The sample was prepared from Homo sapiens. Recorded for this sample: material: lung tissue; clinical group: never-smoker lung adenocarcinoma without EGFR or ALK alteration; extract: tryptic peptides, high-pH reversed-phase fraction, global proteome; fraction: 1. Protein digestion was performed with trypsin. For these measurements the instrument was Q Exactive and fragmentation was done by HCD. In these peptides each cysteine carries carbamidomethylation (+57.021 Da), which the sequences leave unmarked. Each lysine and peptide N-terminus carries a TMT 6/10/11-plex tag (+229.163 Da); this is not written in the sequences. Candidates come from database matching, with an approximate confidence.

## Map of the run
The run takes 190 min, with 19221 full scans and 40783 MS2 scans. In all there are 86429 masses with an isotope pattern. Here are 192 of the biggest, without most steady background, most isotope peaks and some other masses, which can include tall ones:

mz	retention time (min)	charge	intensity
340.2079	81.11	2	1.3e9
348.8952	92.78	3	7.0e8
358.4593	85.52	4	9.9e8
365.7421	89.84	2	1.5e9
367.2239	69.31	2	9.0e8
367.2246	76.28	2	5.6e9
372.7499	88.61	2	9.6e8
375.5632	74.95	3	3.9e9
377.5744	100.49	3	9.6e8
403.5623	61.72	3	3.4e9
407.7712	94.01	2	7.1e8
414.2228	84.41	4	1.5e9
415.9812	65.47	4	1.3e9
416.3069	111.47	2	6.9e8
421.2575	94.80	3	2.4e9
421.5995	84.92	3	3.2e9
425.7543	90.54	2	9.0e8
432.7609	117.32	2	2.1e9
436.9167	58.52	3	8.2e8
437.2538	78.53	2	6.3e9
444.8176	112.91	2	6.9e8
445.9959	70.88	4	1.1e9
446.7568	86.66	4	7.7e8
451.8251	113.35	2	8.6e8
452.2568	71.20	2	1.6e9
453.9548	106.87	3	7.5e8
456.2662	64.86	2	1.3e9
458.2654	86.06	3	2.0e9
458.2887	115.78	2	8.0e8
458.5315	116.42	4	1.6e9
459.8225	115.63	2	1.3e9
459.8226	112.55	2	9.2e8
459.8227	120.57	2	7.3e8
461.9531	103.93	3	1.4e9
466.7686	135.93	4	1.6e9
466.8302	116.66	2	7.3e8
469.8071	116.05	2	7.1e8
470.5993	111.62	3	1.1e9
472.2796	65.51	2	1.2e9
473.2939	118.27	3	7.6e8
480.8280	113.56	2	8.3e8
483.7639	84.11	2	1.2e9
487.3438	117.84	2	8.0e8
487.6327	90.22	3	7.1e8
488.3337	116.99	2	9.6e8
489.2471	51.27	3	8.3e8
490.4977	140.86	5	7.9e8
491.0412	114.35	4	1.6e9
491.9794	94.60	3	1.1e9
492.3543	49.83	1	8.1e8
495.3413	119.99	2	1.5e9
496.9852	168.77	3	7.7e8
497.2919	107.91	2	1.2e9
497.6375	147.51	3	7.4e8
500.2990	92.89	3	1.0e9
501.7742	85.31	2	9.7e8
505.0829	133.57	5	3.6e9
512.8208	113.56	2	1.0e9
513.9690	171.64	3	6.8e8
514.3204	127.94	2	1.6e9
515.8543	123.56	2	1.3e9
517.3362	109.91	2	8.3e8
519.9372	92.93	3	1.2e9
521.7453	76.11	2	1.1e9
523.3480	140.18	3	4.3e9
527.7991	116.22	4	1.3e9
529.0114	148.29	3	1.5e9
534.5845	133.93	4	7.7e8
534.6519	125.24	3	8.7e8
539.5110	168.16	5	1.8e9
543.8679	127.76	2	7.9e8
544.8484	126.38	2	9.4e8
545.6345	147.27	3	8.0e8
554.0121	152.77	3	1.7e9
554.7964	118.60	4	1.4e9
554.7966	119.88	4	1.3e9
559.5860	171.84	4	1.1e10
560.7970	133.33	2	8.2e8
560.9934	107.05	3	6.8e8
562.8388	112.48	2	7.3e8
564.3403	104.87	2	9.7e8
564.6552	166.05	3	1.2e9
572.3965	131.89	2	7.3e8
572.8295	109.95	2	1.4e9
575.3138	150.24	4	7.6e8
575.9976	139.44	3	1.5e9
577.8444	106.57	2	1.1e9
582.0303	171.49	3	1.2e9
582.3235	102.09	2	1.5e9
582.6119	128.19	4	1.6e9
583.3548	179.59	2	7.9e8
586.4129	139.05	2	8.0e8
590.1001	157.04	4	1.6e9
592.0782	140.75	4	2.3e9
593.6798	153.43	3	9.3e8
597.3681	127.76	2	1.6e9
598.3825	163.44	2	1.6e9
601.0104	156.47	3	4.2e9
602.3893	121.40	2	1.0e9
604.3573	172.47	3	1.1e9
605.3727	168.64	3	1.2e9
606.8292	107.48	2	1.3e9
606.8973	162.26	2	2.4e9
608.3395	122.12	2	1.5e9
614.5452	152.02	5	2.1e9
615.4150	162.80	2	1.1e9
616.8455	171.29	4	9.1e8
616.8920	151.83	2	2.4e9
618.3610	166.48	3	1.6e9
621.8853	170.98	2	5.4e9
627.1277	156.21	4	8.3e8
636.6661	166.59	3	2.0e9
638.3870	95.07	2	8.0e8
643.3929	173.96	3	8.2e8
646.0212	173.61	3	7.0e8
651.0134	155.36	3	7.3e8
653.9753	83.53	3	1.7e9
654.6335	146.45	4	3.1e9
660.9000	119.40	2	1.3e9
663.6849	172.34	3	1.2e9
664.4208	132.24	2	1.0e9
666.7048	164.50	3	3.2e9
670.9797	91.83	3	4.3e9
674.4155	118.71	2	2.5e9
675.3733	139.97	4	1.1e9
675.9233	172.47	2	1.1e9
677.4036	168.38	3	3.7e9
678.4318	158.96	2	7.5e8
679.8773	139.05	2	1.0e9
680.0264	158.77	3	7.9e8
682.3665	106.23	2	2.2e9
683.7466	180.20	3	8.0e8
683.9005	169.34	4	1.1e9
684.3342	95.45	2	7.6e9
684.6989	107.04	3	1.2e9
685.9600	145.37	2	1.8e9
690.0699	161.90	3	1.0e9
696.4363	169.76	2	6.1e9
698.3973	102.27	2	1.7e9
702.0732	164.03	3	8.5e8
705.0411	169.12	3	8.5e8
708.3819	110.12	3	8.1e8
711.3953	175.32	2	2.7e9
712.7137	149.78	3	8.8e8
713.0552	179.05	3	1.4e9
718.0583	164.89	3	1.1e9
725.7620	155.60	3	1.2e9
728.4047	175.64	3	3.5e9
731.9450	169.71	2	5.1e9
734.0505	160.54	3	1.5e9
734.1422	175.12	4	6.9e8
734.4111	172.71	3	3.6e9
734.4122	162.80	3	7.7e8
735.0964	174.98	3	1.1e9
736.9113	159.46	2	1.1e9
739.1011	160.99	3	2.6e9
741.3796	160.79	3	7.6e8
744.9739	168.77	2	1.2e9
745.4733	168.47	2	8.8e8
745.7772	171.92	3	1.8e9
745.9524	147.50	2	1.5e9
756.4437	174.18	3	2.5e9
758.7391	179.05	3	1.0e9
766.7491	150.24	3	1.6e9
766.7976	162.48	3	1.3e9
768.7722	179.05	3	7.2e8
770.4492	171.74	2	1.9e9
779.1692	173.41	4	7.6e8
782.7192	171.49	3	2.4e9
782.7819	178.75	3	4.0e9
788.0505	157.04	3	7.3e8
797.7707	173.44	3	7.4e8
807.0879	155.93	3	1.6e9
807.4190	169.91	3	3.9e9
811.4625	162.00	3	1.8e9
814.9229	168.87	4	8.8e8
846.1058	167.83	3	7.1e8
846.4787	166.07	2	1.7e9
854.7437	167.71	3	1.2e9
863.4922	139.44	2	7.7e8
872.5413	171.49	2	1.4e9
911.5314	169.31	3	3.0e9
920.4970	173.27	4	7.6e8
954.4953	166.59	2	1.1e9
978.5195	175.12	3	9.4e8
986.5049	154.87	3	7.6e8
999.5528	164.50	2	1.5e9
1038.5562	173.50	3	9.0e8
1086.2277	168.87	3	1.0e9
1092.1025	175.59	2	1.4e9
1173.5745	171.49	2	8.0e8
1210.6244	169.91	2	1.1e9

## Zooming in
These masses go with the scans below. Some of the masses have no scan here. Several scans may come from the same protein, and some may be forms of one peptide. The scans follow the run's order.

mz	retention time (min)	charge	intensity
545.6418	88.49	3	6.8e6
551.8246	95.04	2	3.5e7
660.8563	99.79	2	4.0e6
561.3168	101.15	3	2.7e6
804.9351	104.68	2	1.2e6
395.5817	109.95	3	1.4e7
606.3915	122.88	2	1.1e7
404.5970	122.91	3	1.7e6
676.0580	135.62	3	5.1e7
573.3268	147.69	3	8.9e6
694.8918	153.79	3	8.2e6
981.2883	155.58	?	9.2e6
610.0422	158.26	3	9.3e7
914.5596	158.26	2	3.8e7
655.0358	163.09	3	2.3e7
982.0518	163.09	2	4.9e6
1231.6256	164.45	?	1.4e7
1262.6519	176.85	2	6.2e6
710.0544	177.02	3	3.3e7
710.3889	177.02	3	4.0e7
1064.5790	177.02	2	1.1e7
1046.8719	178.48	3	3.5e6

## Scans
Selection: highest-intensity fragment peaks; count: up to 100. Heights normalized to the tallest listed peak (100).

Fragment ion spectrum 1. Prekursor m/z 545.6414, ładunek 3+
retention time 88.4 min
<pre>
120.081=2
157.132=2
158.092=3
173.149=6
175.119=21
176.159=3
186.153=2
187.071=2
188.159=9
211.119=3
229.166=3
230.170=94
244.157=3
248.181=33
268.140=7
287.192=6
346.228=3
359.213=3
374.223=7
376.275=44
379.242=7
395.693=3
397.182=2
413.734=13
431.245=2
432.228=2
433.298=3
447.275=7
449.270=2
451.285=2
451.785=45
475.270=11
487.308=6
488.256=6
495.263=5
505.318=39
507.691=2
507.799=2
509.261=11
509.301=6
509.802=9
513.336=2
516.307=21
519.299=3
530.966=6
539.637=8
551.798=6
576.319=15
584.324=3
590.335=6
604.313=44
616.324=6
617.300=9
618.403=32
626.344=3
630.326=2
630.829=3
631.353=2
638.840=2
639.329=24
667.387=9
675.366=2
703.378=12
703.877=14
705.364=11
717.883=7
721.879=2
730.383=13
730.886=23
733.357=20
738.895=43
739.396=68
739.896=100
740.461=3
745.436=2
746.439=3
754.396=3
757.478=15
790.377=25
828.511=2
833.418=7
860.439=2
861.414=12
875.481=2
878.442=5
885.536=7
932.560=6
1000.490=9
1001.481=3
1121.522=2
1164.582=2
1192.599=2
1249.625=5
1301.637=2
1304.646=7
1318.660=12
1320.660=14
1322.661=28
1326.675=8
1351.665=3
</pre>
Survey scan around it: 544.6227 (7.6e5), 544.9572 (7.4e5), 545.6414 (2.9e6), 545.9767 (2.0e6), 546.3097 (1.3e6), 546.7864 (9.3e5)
Call: GSTEEGARLEK
ID confidence: 99%
Other candidates: nothing close
Protein: Anthrax toxin receptor 2 (ANTXR2, P58335)
Marked peaks: y1 at 376.28, y2 at 505.32, y3 at 618.40, y6(2+) at 451.79, y7(2+) at 516.31, y9(2+) at 631.35, b1 at 287.19, b2 at 374.22, b3 at 475.27, b4 at 604.31, b5 at 733.36, b6 at 790.38, b7 at 861.41, b8(2+) at 509.26, b10(2+) at 630.33, y2-H2O at 487.31, y2-H2O(2+) at 244.16, y4-NH3 at 757.48, y4-NH3(2+) at 379.24, y5-NH3 at 828.51, y6-NH3 at 885.54, b8-NH3 at 1000.49, a2 at 346.23, a3 at 447.28, a4 at 576.32, a5 at 705.36, a7 at 833.42, precursor-H2O(3+) at 539.64, cleaved tag at 230.17, b10(2+) 13C at 630.83

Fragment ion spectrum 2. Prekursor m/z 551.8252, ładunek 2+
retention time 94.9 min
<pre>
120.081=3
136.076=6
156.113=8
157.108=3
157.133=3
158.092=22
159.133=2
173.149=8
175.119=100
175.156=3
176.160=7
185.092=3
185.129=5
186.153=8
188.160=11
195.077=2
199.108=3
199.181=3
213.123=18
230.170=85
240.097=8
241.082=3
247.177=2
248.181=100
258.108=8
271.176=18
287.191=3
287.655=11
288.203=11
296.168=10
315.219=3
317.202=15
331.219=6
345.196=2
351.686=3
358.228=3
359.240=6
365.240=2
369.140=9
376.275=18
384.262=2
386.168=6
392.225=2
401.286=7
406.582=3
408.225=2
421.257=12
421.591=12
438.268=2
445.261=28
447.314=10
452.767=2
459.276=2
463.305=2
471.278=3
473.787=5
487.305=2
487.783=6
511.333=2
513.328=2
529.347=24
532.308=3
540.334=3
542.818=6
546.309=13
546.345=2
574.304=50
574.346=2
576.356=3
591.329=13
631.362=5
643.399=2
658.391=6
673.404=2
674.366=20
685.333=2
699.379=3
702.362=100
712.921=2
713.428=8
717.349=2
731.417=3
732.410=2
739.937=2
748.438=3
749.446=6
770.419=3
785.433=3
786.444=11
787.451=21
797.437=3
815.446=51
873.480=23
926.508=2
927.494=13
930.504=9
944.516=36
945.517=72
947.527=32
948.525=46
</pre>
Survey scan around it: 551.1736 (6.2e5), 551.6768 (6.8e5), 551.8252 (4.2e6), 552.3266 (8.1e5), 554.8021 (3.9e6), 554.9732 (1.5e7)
Call: SQEQLIR
ID confidence: 99%
Other candidates: nothing close
Protein: Envoplakin (EVPL, Q92817)
Marked peaks: y1 at 175.12, y2 at 288.20, y3 at 401.29, y4 at 529.35, y5 at 658.39, y6 at 786.44, b1 at 317.20, b2 at 445.26, b3 at 574.30, b4 at 702.36, b5 at 815.45, y1-H2O at 157.11, y1-NH3 at 158.09, y2-NH3 at 271.18, y3-NH3 at 384.26, y4-H2O at 511.33, b4-NH3 at 685.33, b5-H2O at 797.44, a3 at 546.31, a4 at 674.37, a5 at 787.45, precursor-H2O(2+) at 542.82, int QEQ at 386.17, cleaved tag at 230.17

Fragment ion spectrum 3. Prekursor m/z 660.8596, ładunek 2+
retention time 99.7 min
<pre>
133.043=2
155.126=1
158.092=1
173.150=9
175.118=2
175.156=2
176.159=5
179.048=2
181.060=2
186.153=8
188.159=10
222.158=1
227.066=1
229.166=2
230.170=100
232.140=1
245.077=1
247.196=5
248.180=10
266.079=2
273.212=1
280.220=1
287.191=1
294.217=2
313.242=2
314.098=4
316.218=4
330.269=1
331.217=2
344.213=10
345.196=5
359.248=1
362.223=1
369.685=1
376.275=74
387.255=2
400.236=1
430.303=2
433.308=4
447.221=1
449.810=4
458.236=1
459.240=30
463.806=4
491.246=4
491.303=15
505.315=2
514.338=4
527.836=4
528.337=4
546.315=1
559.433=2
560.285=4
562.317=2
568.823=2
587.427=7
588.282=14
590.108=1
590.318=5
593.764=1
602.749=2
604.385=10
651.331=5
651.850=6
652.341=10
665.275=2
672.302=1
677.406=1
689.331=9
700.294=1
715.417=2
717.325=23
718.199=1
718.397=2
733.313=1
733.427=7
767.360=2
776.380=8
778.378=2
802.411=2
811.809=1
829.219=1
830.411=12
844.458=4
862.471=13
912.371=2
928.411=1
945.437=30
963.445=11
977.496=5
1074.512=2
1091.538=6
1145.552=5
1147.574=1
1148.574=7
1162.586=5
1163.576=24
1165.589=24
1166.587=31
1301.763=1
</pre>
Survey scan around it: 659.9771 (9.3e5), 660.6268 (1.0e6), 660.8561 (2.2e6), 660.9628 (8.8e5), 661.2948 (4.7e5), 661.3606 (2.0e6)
Call: NDEELDK
ID confidence: 90%
Other candidates: nothing close
Protein: Proteasome activator complex subunit 4 (PSME4, Q14997)
Marked peaks: y1 at 376.28, y2 at 491.30, y3 at 604.39, y4 at 733.43, y5 at 862.47, y6 at 977.50, b1 at 344.21, b2 at 459.24, b3 at 588.28, b4 at 717.33, b5 at 830.41, b6 at 945.44, y1-NH3 at 359.25, y4-H2O at 715.42, y5-H2O at 844.46, b4-NH3 at 700.29, b6-NH3 at 928.41, a1 at 316.22, a3 at 560.29, a4 at 689.33, a5 at 802.41, precursor-H2O(2+) at 651.85, precursor-NH3(2+) at 652.34, int DE-H2O at 227.07, int DE at 245.08, cleaved tag at 230.17

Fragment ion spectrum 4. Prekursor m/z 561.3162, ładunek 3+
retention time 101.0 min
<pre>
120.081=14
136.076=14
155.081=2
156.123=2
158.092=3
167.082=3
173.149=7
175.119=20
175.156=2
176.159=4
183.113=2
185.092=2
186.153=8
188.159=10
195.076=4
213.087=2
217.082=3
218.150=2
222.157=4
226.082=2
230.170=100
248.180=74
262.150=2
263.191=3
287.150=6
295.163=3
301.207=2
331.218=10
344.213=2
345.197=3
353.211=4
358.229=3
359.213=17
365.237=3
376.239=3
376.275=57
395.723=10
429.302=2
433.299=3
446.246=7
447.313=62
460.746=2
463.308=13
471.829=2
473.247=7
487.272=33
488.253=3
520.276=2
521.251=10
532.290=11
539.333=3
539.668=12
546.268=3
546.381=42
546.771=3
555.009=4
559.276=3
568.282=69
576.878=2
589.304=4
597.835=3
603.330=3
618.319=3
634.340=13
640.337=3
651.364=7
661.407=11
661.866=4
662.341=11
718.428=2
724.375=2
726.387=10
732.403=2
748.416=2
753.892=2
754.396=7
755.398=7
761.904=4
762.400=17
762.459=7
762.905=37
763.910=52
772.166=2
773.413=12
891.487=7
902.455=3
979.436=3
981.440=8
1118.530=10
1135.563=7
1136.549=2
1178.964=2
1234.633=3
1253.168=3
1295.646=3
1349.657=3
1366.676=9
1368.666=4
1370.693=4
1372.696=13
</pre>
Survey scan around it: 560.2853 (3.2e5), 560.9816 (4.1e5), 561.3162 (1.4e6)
Call: EQFRETDVAK as its M+1 isotope
ID confidence: 99%
Other candidates: nothing close
Protein: DNA-directed RNA polymerase III subunit RPC1 (POLR3A, O14802)
Marked peaks: y1 at 376.28, y2 at 447.31, y3 at 546.38, y4 at 661.41, y5 at 762.46, y6 at 891.49, y8(2+) at 597.84, y9(2+) at 661.87, b1 at 359.21, b2 at 487.27, b3 at 634.34, b4(2+) at 395.72, b7 at 1135.56, b7(2+) at 568.28, b8 at 1234.63, y2-H2O at 429.30, b4-NH3 at 773.41, b5-NH3 at 902.46, b7-NH3 at 1118.53, b7-H2O(2+) at 559.28, a1 at 331.22, Imm-F at 120.08, cleaved tag at 230.17

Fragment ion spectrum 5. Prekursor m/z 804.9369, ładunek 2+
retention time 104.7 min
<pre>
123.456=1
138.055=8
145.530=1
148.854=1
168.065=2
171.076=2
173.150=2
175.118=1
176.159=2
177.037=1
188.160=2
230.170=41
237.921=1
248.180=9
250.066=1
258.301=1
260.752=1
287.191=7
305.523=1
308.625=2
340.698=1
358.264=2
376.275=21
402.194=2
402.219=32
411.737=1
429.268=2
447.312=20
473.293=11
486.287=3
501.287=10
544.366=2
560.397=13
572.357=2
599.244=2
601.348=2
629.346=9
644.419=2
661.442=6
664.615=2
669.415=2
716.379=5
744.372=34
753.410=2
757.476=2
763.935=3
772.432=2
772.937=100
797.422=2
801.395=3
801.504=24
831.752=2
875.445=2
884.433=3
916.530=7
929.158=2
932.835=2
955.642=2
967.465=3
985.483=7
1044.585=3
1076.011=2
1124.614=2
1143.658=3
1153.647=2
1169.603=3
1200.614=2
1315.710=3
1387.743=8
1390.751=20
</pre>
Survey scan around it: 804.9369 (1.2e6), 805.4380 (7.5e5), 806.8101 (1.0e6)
Call: GDVQDGM[+15.9949]TIAK
ID confidence: 99%
Other candidates: nothing close
Protein: Aldehyde dehydrogenase, mitochondrial (ALDH2, P05091)
Marked peaks: y1 at 376.28, y2 at 447.31, y3 at 560.40, y4 at 661.44, b1 at 287.19, b2 at 402.22, b3 at 501.29, b4 at 629.35, b5 at 744.37, b6 at 801.40, y1-H2O at 358.26, y4-NH3 at 644.42, y6-CH4SO at 801.50, y7-CH4SO at 916.53, y8-CH4SO at 1044.59, y9-CH4SO at 1143.66, b7-CH4SO at 884.43, b8-CH4SO at 985.48, b10-CH4SO at 1169.60, a3 at 473.29, a4 at 601.35, a5 at 716.38, precursor-CH4SO(2+) at 772.94, cleaved tag at 230.17

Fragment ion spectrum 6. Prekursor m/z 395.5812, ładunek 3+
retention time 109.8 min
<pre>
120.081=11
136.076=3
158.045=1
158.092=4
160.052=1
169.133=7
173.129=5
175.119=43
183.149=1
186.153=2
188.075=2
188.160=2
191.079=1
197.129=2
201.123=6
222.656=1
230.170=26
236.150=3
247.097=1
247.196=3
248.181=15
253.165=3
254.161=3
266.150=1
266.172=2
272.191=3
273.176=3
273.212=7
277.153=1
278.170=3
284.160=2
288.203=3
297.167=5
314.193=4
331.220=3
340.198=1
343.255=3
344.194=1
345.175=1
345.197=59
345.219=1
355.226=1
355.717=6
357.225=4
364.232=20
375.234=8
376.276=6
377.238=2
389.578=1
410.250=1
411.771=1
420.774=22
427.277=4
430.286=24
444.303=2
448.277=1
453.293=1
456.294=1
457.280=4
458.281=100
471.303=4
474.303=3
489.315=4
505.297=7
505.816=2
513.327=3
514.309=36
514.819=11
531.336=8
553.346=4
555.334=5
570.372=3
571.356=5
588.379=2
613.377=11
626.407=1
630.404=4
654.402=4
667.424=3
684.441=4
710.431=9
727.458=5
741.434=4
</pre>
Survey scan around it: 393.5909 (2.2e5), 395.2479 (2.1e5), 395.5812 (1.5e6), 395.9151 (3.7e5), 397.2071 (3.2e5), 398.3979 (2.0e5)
Call: DLPVSLRR
ID confidence: 99%
Other candidates: nothing close
Protein: Angiotensin-converting enzyme (ACE, P12821)
Marked peaks: y1 at 175.12, y2 at 331.22, y3 at 444.30, y3(2+) at 222.66, y4 at 531.34, y4(2+) at 266.17, y5 at 630.40, y6 at 727.46, y6(2+) at 364.23, y7(2+) at 420.77, b1 at 345.20, b2 at 458.28, b3 at 555.33, b4 at 654.40, b5 at 741.43, b7(2+) at 505.82, y1-NH3 at 158.09, y2-NH3 at 314.19, y3-NH3 at 427.28, y4-H2O at 513.33, y4-NH3 at 514.31, y5-NH3 at 613.38, y6-NH3 at 710.43, y6-H2O(2+) at 355.23, y6-NH3(2+) at 355.72, y7-H2O(2+) at 411.77, a2 at 430.29, a4 at 626.41, precursor-H2O(3+) at 389.58, int PV-CO at 169.13, int SL-CO at 173.13, int PV at 197.13, int SL at 201.12, int PVS-H2O at 266.15, int PVS at 284.16, int SLR at 357.23, int VSLR at 456.29, int PVSLR at 553.35, cleaved tag at 230.17

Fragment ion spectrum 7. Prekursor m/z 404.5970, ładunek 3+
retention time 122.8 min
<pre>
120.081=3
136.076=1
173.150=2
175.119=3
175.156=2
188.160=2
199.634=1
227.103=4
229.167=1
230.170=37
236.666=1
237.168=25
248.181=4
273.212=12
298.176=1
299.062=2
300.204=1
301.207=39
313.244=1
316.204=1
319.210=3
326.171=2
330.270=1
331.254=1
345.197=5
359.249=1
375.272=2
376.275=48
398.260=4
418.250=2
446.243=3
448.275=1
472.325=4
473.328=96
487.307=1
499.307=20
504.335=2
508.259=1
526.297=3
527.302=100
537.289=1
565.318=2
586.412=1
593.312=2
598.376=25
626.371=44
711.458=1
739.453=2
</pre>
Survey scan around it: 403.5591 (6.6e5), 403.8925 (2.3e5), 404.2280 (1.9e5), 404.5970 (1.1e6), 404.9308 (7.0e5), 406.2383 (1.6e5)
Call: APEVLPK
ID confidence: 99%
Other candidates: nothing close
Protein: Cytochrome c oxidase subunit 6C (COX6C, P09669)
Marked peaks: y1 at 376.28, y2 at 473.33, y2(2+) at 237.17, y3 at 586.41, y4(3+) at 229.17, b1 at 301.21, b2 at 398.26, b3 at 527.30, b4 at 626.37, b5 at 739.45, y1-NH3 at 359.25, a1 at 273.21, a3 at 499.31, a4 at 598.38, a5 at 711.46, int PE at 227.10, int PEV at 326.17, cleaved tag at 230.17

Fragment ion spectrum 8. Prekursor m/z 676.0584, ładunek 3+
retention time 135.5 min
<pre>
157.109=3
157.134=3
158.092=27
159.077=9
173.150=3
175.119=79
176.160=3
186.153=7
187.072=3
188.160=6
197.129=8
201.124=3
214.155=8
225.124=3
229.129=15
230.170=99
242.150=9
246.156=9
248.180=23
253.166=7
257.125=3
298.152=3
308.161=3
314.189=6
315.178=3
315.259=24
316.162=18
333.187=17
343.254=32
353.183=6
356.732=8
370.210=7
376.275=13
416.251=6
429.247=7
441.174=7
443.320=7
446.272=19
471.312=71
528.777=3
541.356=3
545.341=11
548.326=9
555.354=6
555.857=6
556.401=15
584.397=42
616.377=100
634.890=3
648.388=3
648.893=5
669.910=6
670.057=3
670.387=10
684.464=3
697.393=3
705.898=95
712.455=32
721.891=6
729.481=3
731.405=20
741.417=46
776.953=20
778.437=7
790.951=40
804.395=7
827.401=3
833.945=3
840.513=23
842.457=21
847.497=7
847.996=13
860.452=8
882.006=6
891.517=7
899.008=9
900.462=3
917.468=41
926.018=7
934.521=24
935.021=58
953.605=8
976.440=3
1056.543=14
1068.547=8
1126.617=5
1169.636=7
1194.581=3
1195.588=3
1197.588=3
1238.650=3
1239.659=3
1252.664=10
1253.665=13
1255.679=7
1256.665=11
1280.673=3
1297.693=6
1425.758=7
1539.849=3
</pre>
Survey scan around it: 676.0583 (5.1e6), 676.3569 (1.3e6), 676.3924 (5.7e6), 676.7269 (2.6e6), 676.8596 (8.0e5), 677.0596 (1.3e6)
Call: IQIQQLRGEDAVISAR
ID confidence: 99%
Other candidates: nothing close
Protein: Envoplakin (EVPL, Q92817)
Marked peaks: y1 at 175.12, y2 at 246.16, y3 at 333.19, y4 at 446.27, y5 at 545.34, y6 at 616.38, y7 at 731.41, y8 at 860.45, y9 at 917.47, y13(2+) at 721.89, y14(2+) at 778.44, y15(2+) at 842.46, b1 at 343.25, b2 at 471.31, b3 at 584.40, b4 at 712.46, b5 at 840.51, b6 at 953.61, b7(2+) at 555.35, b9(2+) at 648.39, b10(2+) at 705.90, b11(2+) at 741.42, b12(2+) at 790.95, b13(2+) at 847.50, y1-H2O at 157.11, y1-NH3 at 158.09, y2-NH3 at 229.13, y3-H2O at 315.18, y3-NH3 at 316.16, y4-NH3 at 429.25, y10-NH3 at 1056.54, y10-NH3(2+) at 528.78, y11-NH3 at 1169.64, y12-NH3 at 1297.69, y15-NH3(2+) at 833.95, b14-H2O(2+) at 882.01, a1 at 315.26, a2 at 443.32, a3 at 556.40, a4 at 684.46, precursor-H2O(3+) at 670.06, precursor-NH3(3+) at 670.39, int SA at 159.08, int GE at 187.07, int IS at 201.12, int QI-CO at 214.16, int QI at 242.15, int QQ at 257.13, int QIQ at 370.21, cleaved tag at 230.17, b7(2+) 13C at 555.86, b9(2+) 13C at 648.89, b13(2+) 13C at 848.00

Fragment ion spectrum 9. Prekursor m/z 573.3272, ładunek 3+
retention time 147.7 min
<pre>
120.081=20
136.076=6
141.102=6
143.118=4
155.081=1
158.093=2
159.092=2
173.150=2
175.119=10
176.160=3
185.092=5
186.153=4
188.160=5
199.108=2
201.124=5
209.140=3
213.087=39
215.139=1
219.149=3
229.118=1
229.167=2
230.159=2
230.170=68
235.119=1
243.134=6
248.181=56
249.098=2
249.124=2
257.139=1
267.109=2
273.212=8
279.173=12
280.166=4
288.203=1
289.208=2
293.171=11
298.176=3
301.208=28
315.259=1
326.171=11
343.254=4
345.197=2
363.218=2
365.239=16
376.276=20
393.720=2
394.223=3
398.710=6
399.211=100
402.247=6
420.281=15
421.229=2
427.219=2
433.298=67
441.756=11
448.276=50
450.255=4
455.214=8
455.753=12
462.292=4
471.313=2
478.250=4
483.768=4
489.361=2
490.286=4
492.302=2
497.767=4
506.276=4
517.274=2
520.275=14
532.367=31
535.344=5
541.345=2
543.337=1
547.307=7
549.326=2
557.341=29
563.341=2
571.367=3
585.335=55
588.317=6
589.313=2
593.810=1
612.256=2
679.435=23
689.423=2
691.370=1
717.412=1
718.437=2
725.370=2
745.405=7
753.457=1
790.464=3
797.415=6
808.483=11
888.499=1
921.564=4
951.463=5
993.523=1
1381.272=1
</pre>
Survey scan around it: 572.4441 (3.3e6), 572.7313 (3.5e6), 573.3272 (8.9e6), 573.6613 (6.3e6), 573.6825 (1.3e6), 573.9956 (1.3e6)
Call: AFHPDLEFVGK
ID confidence: 99%
Other candidates: nothing close
Protein: Acyl-CoA 6-desaturase (FADS2, O95864)
Marked peaks: y1 at 376.28, y2 at 433.30, y3 at 532.37, y4 at 679.44, y5 at 808.48, y6 at 921.56, b1 at 301.21, b2 at 448.28, b3 at 585.34, b3(2+) at 293.17, b5 at 797.42, b5(2+) at 399.21, b6(2+) at 455.75, b7(2+) at 520.28, b8(2+) at 593.81, y5-H2O at 790.46, a1 at 273.21, a2 at 420.28, a3 at 557.34, int PD-CO at 185.09, int DL-CO at 201.12, int PD at 213.09, int LE-CO at 215.14, int DL at 229.12, int HP at 235.12, int LE at 243.13, int PDL at 326.17, int PDLE at 455.21, Imm-F at 120.08, cleaved tag at 230.17

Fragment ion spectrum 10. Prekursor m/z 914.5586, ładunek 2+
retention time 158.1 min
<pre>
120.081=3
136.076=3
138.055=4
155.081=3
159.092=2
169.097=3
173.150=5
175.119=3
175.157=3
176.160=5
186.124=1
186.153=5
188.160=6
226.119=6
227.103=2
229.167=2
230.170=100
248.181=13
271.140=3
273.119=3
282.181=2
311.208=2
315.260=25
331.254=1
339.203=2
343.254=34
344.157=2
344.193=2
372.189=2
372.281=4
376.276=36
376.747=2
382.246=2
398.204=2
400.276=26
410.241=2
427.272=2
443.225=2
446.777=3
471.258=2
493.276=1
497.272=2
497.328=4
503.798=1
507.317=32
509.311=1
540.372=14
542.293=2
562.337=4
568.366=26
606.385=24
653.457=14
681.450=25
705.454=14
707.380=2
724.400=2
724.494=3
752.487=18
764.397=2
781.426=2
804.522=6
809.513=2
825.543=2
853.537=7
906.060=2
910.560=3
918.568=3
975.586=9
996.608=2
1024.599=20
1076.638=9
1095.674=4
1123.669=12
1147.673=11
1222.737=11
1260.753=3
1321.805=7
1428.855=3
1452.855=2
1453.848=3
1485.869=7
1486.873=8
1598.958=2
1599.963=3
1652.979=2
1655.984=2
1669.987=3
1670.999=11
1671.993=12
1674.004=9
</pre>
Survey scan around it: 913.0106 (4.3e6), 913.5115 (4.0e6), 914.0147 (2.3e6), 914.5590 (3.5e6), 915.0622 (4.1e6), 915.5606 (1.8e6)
Call: LGPALATGNVVVMK
ID confidence: 99%
Other candidates: nothing close
Protein: Aldehyde dehydrogenase, mitochondrial (ALDH2, P05091)
Marked peaks: y1 at 376.28, y2 at 507.32, y3 at 606.39, y4 at 705.45, y5 at 804.52, y6 at 918.57, y7 at 975.59, y8 at 1076.64, y9 at 1147.67, y10 at 1260.75, y12 at 1428.86, y13 at 1485.87, b1 at 343.25, b2 at 400.28, b3 at 497.33, b4 at 568.37, b5 at 681.45, b6 at 752.49, b7 at 853.54, b8 at 910.56, b9 at 1024.60, b10 at 1123.67, b11 at 1222.74, b12 at 1321.81, b13 at 1452.86, a1 at 315.26, a2 at 372.28, a4 at 540.37, a5 at 653.46, a6 at 724.49, a7 at 825.54, a9 at 996.61, a10 at 1095.67, int GP at 155.08, int PA at 169.10, int GPA at 226.12, int GNV at 271.14, int TGN at 273.12, int PAL at 282.18, int GPAL at 339.20, int ATGN at 344.16, int TGNV at 372.19, cleaved tag at 230.17, b13 13C at 1453.85, y13 13C at 1486.87

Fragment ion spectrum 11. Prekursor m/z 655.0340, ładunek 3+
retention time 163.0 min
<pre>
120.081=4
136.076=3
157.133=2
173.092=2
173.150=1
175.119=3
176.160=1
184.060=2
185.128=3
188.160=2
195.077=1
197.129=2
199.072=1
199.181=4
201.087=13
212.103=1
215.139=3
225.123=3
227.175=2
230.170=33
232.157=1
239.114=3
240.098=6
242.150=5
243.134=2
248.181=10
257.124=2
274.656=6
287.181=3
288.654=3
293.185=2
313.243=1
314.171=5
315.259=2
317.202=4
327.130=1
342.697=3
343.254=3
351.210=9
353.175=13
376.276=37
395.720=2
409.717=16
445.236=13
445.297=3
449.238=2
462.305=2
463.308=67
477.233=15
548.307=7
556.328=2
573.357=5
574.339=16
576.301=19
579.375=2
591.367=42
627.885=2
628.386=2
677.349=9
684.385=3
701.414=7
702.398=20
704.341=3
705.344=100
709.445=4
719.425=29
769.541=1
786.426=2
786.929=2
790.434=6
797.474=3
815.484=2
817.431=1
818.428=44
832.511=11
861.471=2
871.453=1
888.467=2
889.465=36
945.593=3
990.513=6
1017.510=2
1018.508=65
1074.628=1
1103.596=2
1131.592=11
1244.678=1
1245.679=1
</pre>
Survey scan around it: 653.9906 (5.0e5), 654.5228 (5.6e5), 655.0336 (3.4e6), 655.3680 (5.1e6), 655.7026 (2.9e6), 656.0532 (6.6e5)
Call: SCVEIAELLQQSK
ID confidence: 99%
Other candidates: nothing close
Protein: Proteasome activator complex subunit 4 (PSME4, Q14997)
Marked peaks: y1 at 376.28, y2 at 463.31, y2(2+) at 232.16, y3 at 591.37, y4 at 719.43, y5 at 832.51, y6 at 945.59, y7 at 1074.63, b1 at 317.20, b2 at 477.23, b3 at 576.30, b4 at 705.34, b5 at 818.43, b6 at 889.47, b7 at 1018.51, b8 at 1131.59, b9 at 1244.68, y2-H2O at 445.30, y3-H2O at 573.36, y3-NH3 at 574.34, y3-H2O(2+) at 287.18, y4-H2O at 701.41, y4-NH3 at 702.40, y4-H2O(2+) at 351.21, y5-NH3 at 815.48, b6-H2O at 871.45, a2 at 449.24, a3 at 548.31, a4 at 677.35, a5 at 790.43, a6 at 861.47, a7 at 990.51, a8 at 1103.60, int IA-CO at 157.13, int AE-CO at 173.09, int IA at 185.13, int LL-CO at 199.18, int AE at 201.09, int EI-CO at 215.14, int EI-H2O at 225.12, int LL at 227.18, int LQ at 242.15, int EI at 243.13, int QQ at 257.12, int EIA at 314.17, cleaved tag at 230.17, b9 13C at 1245.68

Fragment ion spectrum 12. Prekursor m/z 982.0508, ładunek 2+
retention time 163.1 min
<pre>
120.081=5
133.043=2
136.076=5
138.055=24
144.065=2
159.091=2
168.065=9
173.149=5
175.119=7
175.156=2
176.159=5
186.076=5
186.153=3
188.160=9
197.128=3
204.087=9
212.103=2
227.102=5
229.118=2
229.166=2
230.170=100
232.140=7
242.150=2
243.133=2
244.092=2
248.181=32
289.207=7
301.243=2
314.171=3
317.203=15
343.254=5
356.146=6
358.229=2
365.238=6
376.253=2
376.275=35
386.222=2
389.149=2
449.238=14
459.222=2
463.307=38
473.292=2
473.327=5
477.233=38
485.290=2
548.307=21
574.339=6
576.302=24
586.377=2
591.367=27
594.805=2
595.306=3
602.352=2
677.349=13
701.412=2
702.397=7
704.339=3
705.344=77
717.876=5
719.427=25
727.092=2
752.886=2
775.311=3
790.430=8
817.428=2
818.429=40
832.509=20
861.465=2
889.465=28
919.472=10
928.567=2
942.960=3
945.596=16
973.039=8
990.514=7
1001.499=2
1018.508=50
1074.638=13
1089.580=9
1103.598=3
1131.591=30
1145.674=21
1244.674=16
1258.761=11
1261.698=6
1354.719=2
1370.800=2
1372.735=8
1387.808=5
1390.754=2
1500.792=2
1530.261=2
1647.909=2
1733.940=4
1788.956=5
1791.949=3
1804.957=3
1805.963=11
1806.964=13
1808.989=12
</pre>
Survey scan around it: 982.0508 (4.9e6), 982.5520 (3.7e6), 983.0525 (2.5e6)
The same neutral mass as scan 11, in a different charge state and at about the same time. Recurring here: scan 11's b9, y1, y2, y3, y4, y5, y6 and y7.
Call: SCVEIAELLQQSK
ID confidence: 99%
Other candidates: nothing close
Protein: Proteasome activator complex subunit 4 (PSME4, Q14997)
Marked peaks: y1 at 376.28, y2 at 463.31, y3 at 591.37, y4 at 719.43, y5 at 832.51, y6 at 945.60, y7 at 1074.64, y8 at 1145.67, y9 at 1258.76, y10 at 1387.81, b1 at 317.20, b2 at 477.23, b3 at 576.30, b4 at 705.34, b5 at 818.43, b6 at 889.47, b7 at 1018.51, b8 at 1131.59, b9 at 1244.67, b10 at 1372.74, b11 at 1500.79, y3-NH3 at 574.34, y4-H2O at 701.41, y4-NH3 at 702.40, y6-NH3 at 928.57, b2-H2O at 459.22, b10-H2O at 1354.72, a1 at 289.21, a2 at 449.24, a3 at 548.31, a4 at 677.35, a5 at 790.43, a6 at 861.47, a7 at 990.51, a8 at 1103.60, precursor-H2O(2+) at 973.04, int VE at 229.12, int LQ at 242.15, int EI at 243.13, int EIA at 314.17, int CVE at 389.15, Imm-C(cam) at 133.04, cleaved tag at 230.17

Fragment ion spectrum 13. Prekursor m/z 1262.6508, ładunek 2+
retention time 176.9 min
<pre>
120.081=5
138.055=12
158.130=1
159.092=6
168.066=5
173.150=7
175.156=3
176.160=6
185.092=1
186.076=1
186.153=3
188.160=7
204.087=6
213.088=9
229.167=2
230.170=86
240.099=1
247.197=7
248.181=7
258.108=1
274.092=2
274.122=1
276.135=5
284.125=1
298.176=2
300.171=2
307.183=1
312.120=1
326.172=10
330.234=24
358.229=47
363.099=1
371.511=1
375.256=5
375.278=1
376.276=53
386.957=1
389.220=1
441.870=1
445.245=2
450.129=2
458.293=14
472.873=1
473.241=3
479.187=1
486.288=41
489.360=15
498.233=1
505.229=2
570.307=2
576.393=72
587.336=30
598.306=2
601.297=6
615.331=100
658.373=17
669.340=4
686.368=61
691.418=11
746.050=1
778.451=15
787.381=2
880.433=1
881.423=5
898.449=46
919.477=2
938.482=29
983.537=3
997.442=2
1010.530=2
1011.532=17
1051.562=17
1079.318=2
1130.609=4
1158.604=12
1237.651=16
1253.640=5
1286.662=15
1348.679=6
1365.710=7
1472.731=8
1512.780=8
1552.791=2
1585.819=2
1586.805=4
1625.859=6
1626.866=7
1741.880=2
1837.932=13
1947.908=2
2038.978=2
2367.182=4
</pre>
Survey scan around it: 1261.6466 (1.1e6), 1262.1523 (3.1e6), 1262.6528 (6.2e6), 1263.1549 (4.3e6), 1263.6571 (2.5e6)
Call: QQEAPDLFQWLCSDSLK as its M+1 isotope
ID confidence: 99%
Other candidates: nothing close
Protein: Protein disulfide isomerase CRELD1 (CRELD1, Q96HD1)
Marked peaks: y1 at 376.28, y2 at 489.36, y3 at 576.39, y4 at 691.42, y5 at 778.45, y6 at 938.48, y7 at 1051.56, y8 at 1237.65, y9 at 1365.71, y10 at 1512.78, y11 at 1625.86, y13 at 1837.93, y13(2+) at 919.48, b1 at 358.23, b2 at 486.29, b3 at 615.33, b4 at 686.37, b6 at 898.45, b7 at 1011.53, b8 at 1158.60, b9 at 1286.66, b10 at 1472.73, b11 at 1585.82, b14 at 1947.91, y9-NH3 at 1348.68, b3-NH3 at 598.31, b4-NH3 at 669.34, b6-H2O at 880.43, b6-NH3 at 881.42, a1 at 330.23, a2 at 458.29, a3 at 587.34, a4 at 658.37, a7 at 983.54, a8 at 1130.61, precursor-NH3(2+) at 1253.64, int PD-CO at 185.09, int PD at 213.09, int QE-H2O at 240.10, int QE at 258.11, int LC at 274.12, int FQ at 276.14, int APD at 284.13, int WL at 300.17, int PDL at 326.17, int CSD at 363.10, int LFQ at 389.22, int CSDS at 450.13, int PDLF at 473.24, int PDLFQ at 601.30, int PDLFQW at 787.38, Imm-F at 120.08, Imm-W at 159.09, cleaved tag at 230.17, y11 13C at 1626.87

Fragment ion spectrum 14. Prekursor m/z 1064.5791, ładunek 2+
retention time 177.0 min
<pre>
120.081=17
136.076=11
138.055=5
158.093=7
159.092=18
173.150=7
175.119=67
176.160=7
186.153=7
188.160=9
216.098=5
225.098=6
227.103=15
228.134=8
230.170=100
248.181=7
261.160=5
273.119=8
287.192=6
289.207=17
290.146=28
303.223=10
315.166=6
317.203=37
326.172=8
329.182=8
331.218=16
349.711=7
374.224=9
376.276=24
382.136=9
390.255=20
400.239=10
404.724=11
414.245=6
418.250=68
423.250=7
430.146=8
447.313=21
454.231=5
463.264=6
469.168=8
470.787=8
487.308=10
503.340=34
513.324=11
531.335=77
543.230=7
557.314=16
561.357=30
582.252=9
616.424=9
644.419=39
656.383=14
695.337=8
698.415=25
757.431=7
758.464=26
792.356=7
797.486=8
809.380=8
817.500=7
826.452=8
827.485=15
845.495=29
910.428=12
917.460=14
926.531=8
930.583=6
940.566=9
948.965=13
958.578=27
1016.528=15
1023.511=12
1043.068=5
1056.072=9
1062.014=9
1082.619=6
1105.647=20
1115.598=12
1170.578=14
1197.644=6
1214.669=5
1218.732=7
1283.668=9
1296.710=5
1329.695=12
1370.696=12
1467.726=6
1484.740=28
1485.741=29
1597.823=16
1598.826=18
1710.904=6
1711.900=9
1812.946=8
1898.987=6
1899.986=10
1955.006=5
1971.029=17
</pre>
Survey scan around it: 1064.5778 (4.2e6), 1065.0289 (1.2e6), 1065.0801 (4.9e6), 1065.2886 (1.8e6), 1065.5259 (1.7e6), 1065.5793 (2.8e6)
Call: STLINSLFLTNLYEDR
ID confidence: 99%
Other candidates: nothing close
Protein: Septin-1 (SEPTIN1, Q8WYJ6)
Marked peaks: y1 at 175.12, y2 at 290.15, y4 at 582.25, y5 at 695.34, y6 at 809.38, y7 at 910.43, y8 at 1023.51, y9 at 1170.58, y10 at 1283.67, y11 at 1370.70, y12 at 1484.74, y13 at 1597.82, y14 at 1710.90, b1 at 317.20, b2 at 418.25, b3 at 531.34, b4 at 644.42, b5 at 758.46, b6 at 845.50, b7 at 958.58, b8 at 1105.65, b9 at 1218.73, y1-NH3 at 158.09, y2-NH3 at 273.12, y6-NH3 at 792.36, b2-H2O at 400.24, b3-H2O at 513.32, b6-H2O at 827.49, b7-H2O at 940.57, a1 at 289.21, a2 at 390.26, a3 at 503.34, a4 at 616.42, a6 at 817.50, a7 at 930.58, precursor-NH3(2+) at 1056.07, int TN at 216.10, int IN at 228.13, int LF at 261.16, int INS at 315.17, int LTN at 329.18, Imm-F at 120.08, Imm-Y at 136.08, cleaved tag at 230.17, y12 13C at 1485.74, y13 13C at 1598.83, y14 13C at 1711.90
Apparently also in the isolation window: TPEVTCVVVDVSHEDPEVQFNWYVDGVEVHNAK, 4+, precursor 1064.78. Ions: y1 at 376.28, y2 at 447.31, b3 at 557.31, y3 at 561.36, b4 at 656.38, y4 at 698.42, b5 at 757.43, y5 at 797.49, b6 at 917.46, y6 at 926.53, b7 at 1016.53, y8 at 1082.62, b8 at 1115.60, y9 at 1197.64, b9 at 1214.67, y10 at 1296.71, b10 at 1329.70

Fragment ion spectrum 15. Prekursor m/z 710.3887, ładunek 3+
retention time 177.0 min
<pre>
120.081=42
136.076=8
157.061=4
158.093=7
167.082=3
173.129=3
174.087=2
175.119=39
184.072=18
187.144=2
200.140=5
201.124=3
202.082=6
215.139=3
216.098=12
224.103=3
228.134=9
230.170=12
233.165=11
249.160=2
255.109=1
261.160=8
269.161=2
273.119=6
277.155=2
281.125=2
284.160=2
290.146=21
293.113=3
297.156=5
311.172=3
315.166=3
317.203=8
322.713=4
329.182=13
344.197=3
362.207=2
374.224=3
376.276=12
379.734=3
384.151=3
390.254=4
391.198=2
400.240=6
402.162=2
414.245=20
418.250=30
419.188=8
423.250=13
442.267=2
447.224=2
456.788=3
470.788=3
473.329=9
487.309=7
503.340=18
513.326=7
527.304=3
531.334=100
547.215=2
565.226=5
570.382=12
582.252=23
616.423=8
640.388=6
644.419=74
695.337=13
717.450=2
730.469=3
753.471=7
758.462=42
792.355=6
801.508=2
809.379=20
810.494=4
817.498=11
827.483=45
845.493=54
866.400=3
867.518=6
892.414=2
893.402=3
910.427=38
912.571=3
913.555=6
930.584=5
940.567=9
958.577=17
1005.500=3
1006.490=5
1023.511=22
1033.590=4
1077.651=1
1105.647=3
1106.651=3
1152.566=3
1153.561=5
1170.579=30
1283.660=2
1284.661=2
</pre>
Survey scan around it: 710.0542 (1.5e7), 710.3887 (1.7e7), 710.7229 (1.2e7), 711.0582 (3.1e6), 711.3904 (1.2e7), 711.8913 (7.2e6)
Call: STLINSLFLTNLYEDR as its M+1 isotope
ID confidence: 99%
Other candidates: nothing close
Protein: Septin-1 (SEPTIN1, Q8WYJ6)
Marked peaks: y1 at 175.12, y2 at 290.15, y3 at 419.19, y4 at 582.25, y5 at 695.34, y6 at 809.38, y7 at 910.43, y8 at 1023.51, y9 at 1170.58, y10 at 1283.66, b1 at 317.20, b2 at 418.25, b3 at 531.33, b4 at 644.42, b5 at 758.46, b6 at 845.49, b7 at 958.58, b8 at 1105.65, y1-NH3 at 158.09, y2-NH3 at 273.12, y3-NH3 at 402.16, y4-NH3 at 565.23, y6-NH3 at 792.36, y7-H2O at 892.41, y7-NH3 at 893.40, y8-H2O at 1005.50, y8-NH3 at 1006.49, y9-H2O at 1152.57, y9-NH3 at 1153.56, b2-H2O at 400.24, b3-H2O at 513.33, b6-H2O at 827.48, b7-H2O at 940.57, a2 at 390.25, a3 at 503.34, a4 at 616.42, a5 at 730.47, a6 at 817.50, a7 at 930.58, a8 at 1077.65, int SL-CO at 173.13, int NS-CO at 174.09, int NS-H2O at 184.07, int TL-CO at 187.14, int IN-CO at 200.14, int SL at 201.12, int NS at 202.08, int TL at 215.14, int TN at 216.10, int IN at 228.13, int LF-CO at 233.17, int LY-CO at 249.16, int LF at 261.16, int LY at 277.16, int YE at 293.11, int INS-H2O at 297.16, int LTN-H2O at 311.17, int INS at 315.17, int LTN at 329.18, int FLT-H2O at 344.20, int FLT at 362.21, int NLY at 391.20, int TLIN at 442.27, Imm-F at 120.08, Imm-Y at 136.08, cleaved tag at 230.17, b8 13C at 1106.65, y10 13C at 1284.66

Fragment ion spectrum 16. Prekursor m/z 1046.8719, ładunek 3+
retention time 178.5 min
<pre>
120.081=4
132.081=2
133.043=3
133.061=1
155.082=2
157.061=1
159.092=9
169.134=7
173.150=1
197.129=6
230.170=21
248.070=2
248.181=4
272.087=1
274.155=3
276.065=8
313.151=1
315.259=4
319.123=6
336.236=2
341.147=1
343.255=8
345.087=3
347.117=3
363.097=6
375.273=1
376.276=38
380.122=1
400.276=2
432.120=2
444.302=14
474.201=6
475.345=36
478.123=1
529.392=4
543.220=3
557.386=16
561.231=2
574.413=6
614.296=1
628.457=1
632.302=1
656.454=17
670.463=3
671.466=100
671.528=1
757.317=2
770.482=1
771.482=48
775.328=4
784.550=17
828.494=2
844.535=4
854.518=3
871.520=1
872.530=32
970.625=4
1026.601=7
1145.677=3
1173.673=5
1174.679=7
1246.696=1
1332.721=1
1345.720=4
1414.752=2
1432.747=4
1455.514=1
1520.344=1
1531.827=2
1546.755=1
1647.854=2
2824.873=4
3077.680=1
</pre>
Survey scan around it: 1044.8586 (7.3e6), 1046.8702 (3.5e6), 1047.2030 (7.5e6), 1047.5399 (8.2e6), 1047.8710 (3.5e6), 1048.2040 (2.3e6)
Call: LTLVDTPGFGDSVDCSDCWLPVVK
ID confidence: 99%
Other candidates: nothing close
Protein: Septin-1 (SEPTIN1, Q8WYJ6)
Marked peaks: y1 at 376.28, y2 at 475.35, y3 at 574.41, y4 at 671.47, y4(2+) at 336.24, y5 at 784.55, y6 at 970.63, y9 at 1332.72, b1 at 343.26, b2 at 444.30, b3 at 557.39, b4 at 656.45, b5 at 771.48, b6 at 872.53, b8 at 1026.60, b9 at 1173.67, b11 at 1345.72, b12 at 1432.75, b13 at 1531.83, b6-H2O at 854.52, b12-H2O at 1414.75, a1 at 315.26, a3 at 529.39, a4 at 628.46, a6 at 844.54, a9 at 1145.68, int PG at 155.08, int PV-CO at 169.13, int PV at 197.13, int CS at 248.07, int DC at 276.07, int CW-CO at 319.12, int DCS-H2O at 345.09, int CW at 347.12, int DCS at 363.10, int PGFGD at 474.20, int DCSD at 478.12, int PGFGDS at 561.23, Imm-F at 120.08, Imm-C(cam) at 133.04, Imm-W at 159.09, cleaved tag at 230.17, b9 13C at 1174.68

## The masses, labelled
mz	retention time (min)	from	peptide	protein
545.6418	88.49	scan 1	GSTEEGARLEK	ANTXR2
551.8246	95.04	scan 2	SQEQLIR	EVPL
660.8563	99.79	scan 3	NDEELDK	PSME4
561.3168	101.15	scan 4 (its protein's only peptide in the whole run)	EQFRETDVAK as its M+1 isotope	POLR3A (rests on one peptide)
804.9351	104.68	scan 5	GDVQDGM[+15.9949]TIAK	ALDH2
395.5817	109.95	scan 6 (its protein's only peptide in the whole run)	DLPVSLRR	ACE (rests on one peptide)
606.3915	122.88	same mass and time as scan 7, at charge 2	APEVLPK	COX6C
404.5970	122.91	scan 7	APEVLPK	COX6C
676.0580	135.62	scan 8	IQIQQLRGEDAVISAR	EVPL
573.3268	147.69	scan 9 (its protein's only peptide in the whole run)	AFHPDLEFVGK	FADS2 (rests on one peptide)
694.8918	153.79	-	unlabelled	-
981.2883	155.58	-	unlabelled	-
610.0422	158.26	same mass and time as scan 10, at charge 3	LGPALATGNVVVMK	ALDH2
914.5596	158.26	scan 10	LGPALATGNVVVMK	ALDH2
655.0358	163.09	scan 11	SCVEIAELLQQSK	PSME4
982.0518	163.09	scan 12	SCVEIAELLQQSK	PSME4
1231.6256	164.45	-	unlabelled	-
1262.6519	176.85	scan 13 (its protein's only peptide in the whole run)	QQEAPDLFQWLCSDSLK as its M+1 isotope	CRELD1 (rests on one peptide)
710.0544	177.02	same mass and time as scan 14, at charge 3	STLINSLFLTNLYEDR	SEPTIN1
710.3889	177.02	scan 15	STLINSLFLTNLYEDR as its M+1 isotope	SEPTIN1
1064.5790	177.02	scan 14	STLINSLFLTNLYEDR	SEPTIN1
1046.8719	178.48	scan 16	LTLVDTPGFGDSVDCSDCWLPVVK	SEPTIN1

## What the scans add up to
- Scans 2 and 8: 2 peptides of Envoplakin (EVPL, Q92817). These scans cover residues 1037-1052 and 1287-1293 of its 2033 residues.
- Scans 3, 11 and 12: 2 peptides of Proteasome activator complex subunit 4 (PSME4, Q14997). These scans cover residues 665-671 and 1099-1111 of its 1843 residues.
- Scans 5 and 10: 2 peptides of Aldehyde dehydrogenase, mitochondrial (ALDH2, P05091). These scans cover residues 196-209 and 404-414 of its 517 residues.
- Scans 14, 15 and 16: 2 peptides of Septin-1 (SEPTIN1, Q8WYJ6). These scans cover residues 44-59 and 90-113 of its 372 residues.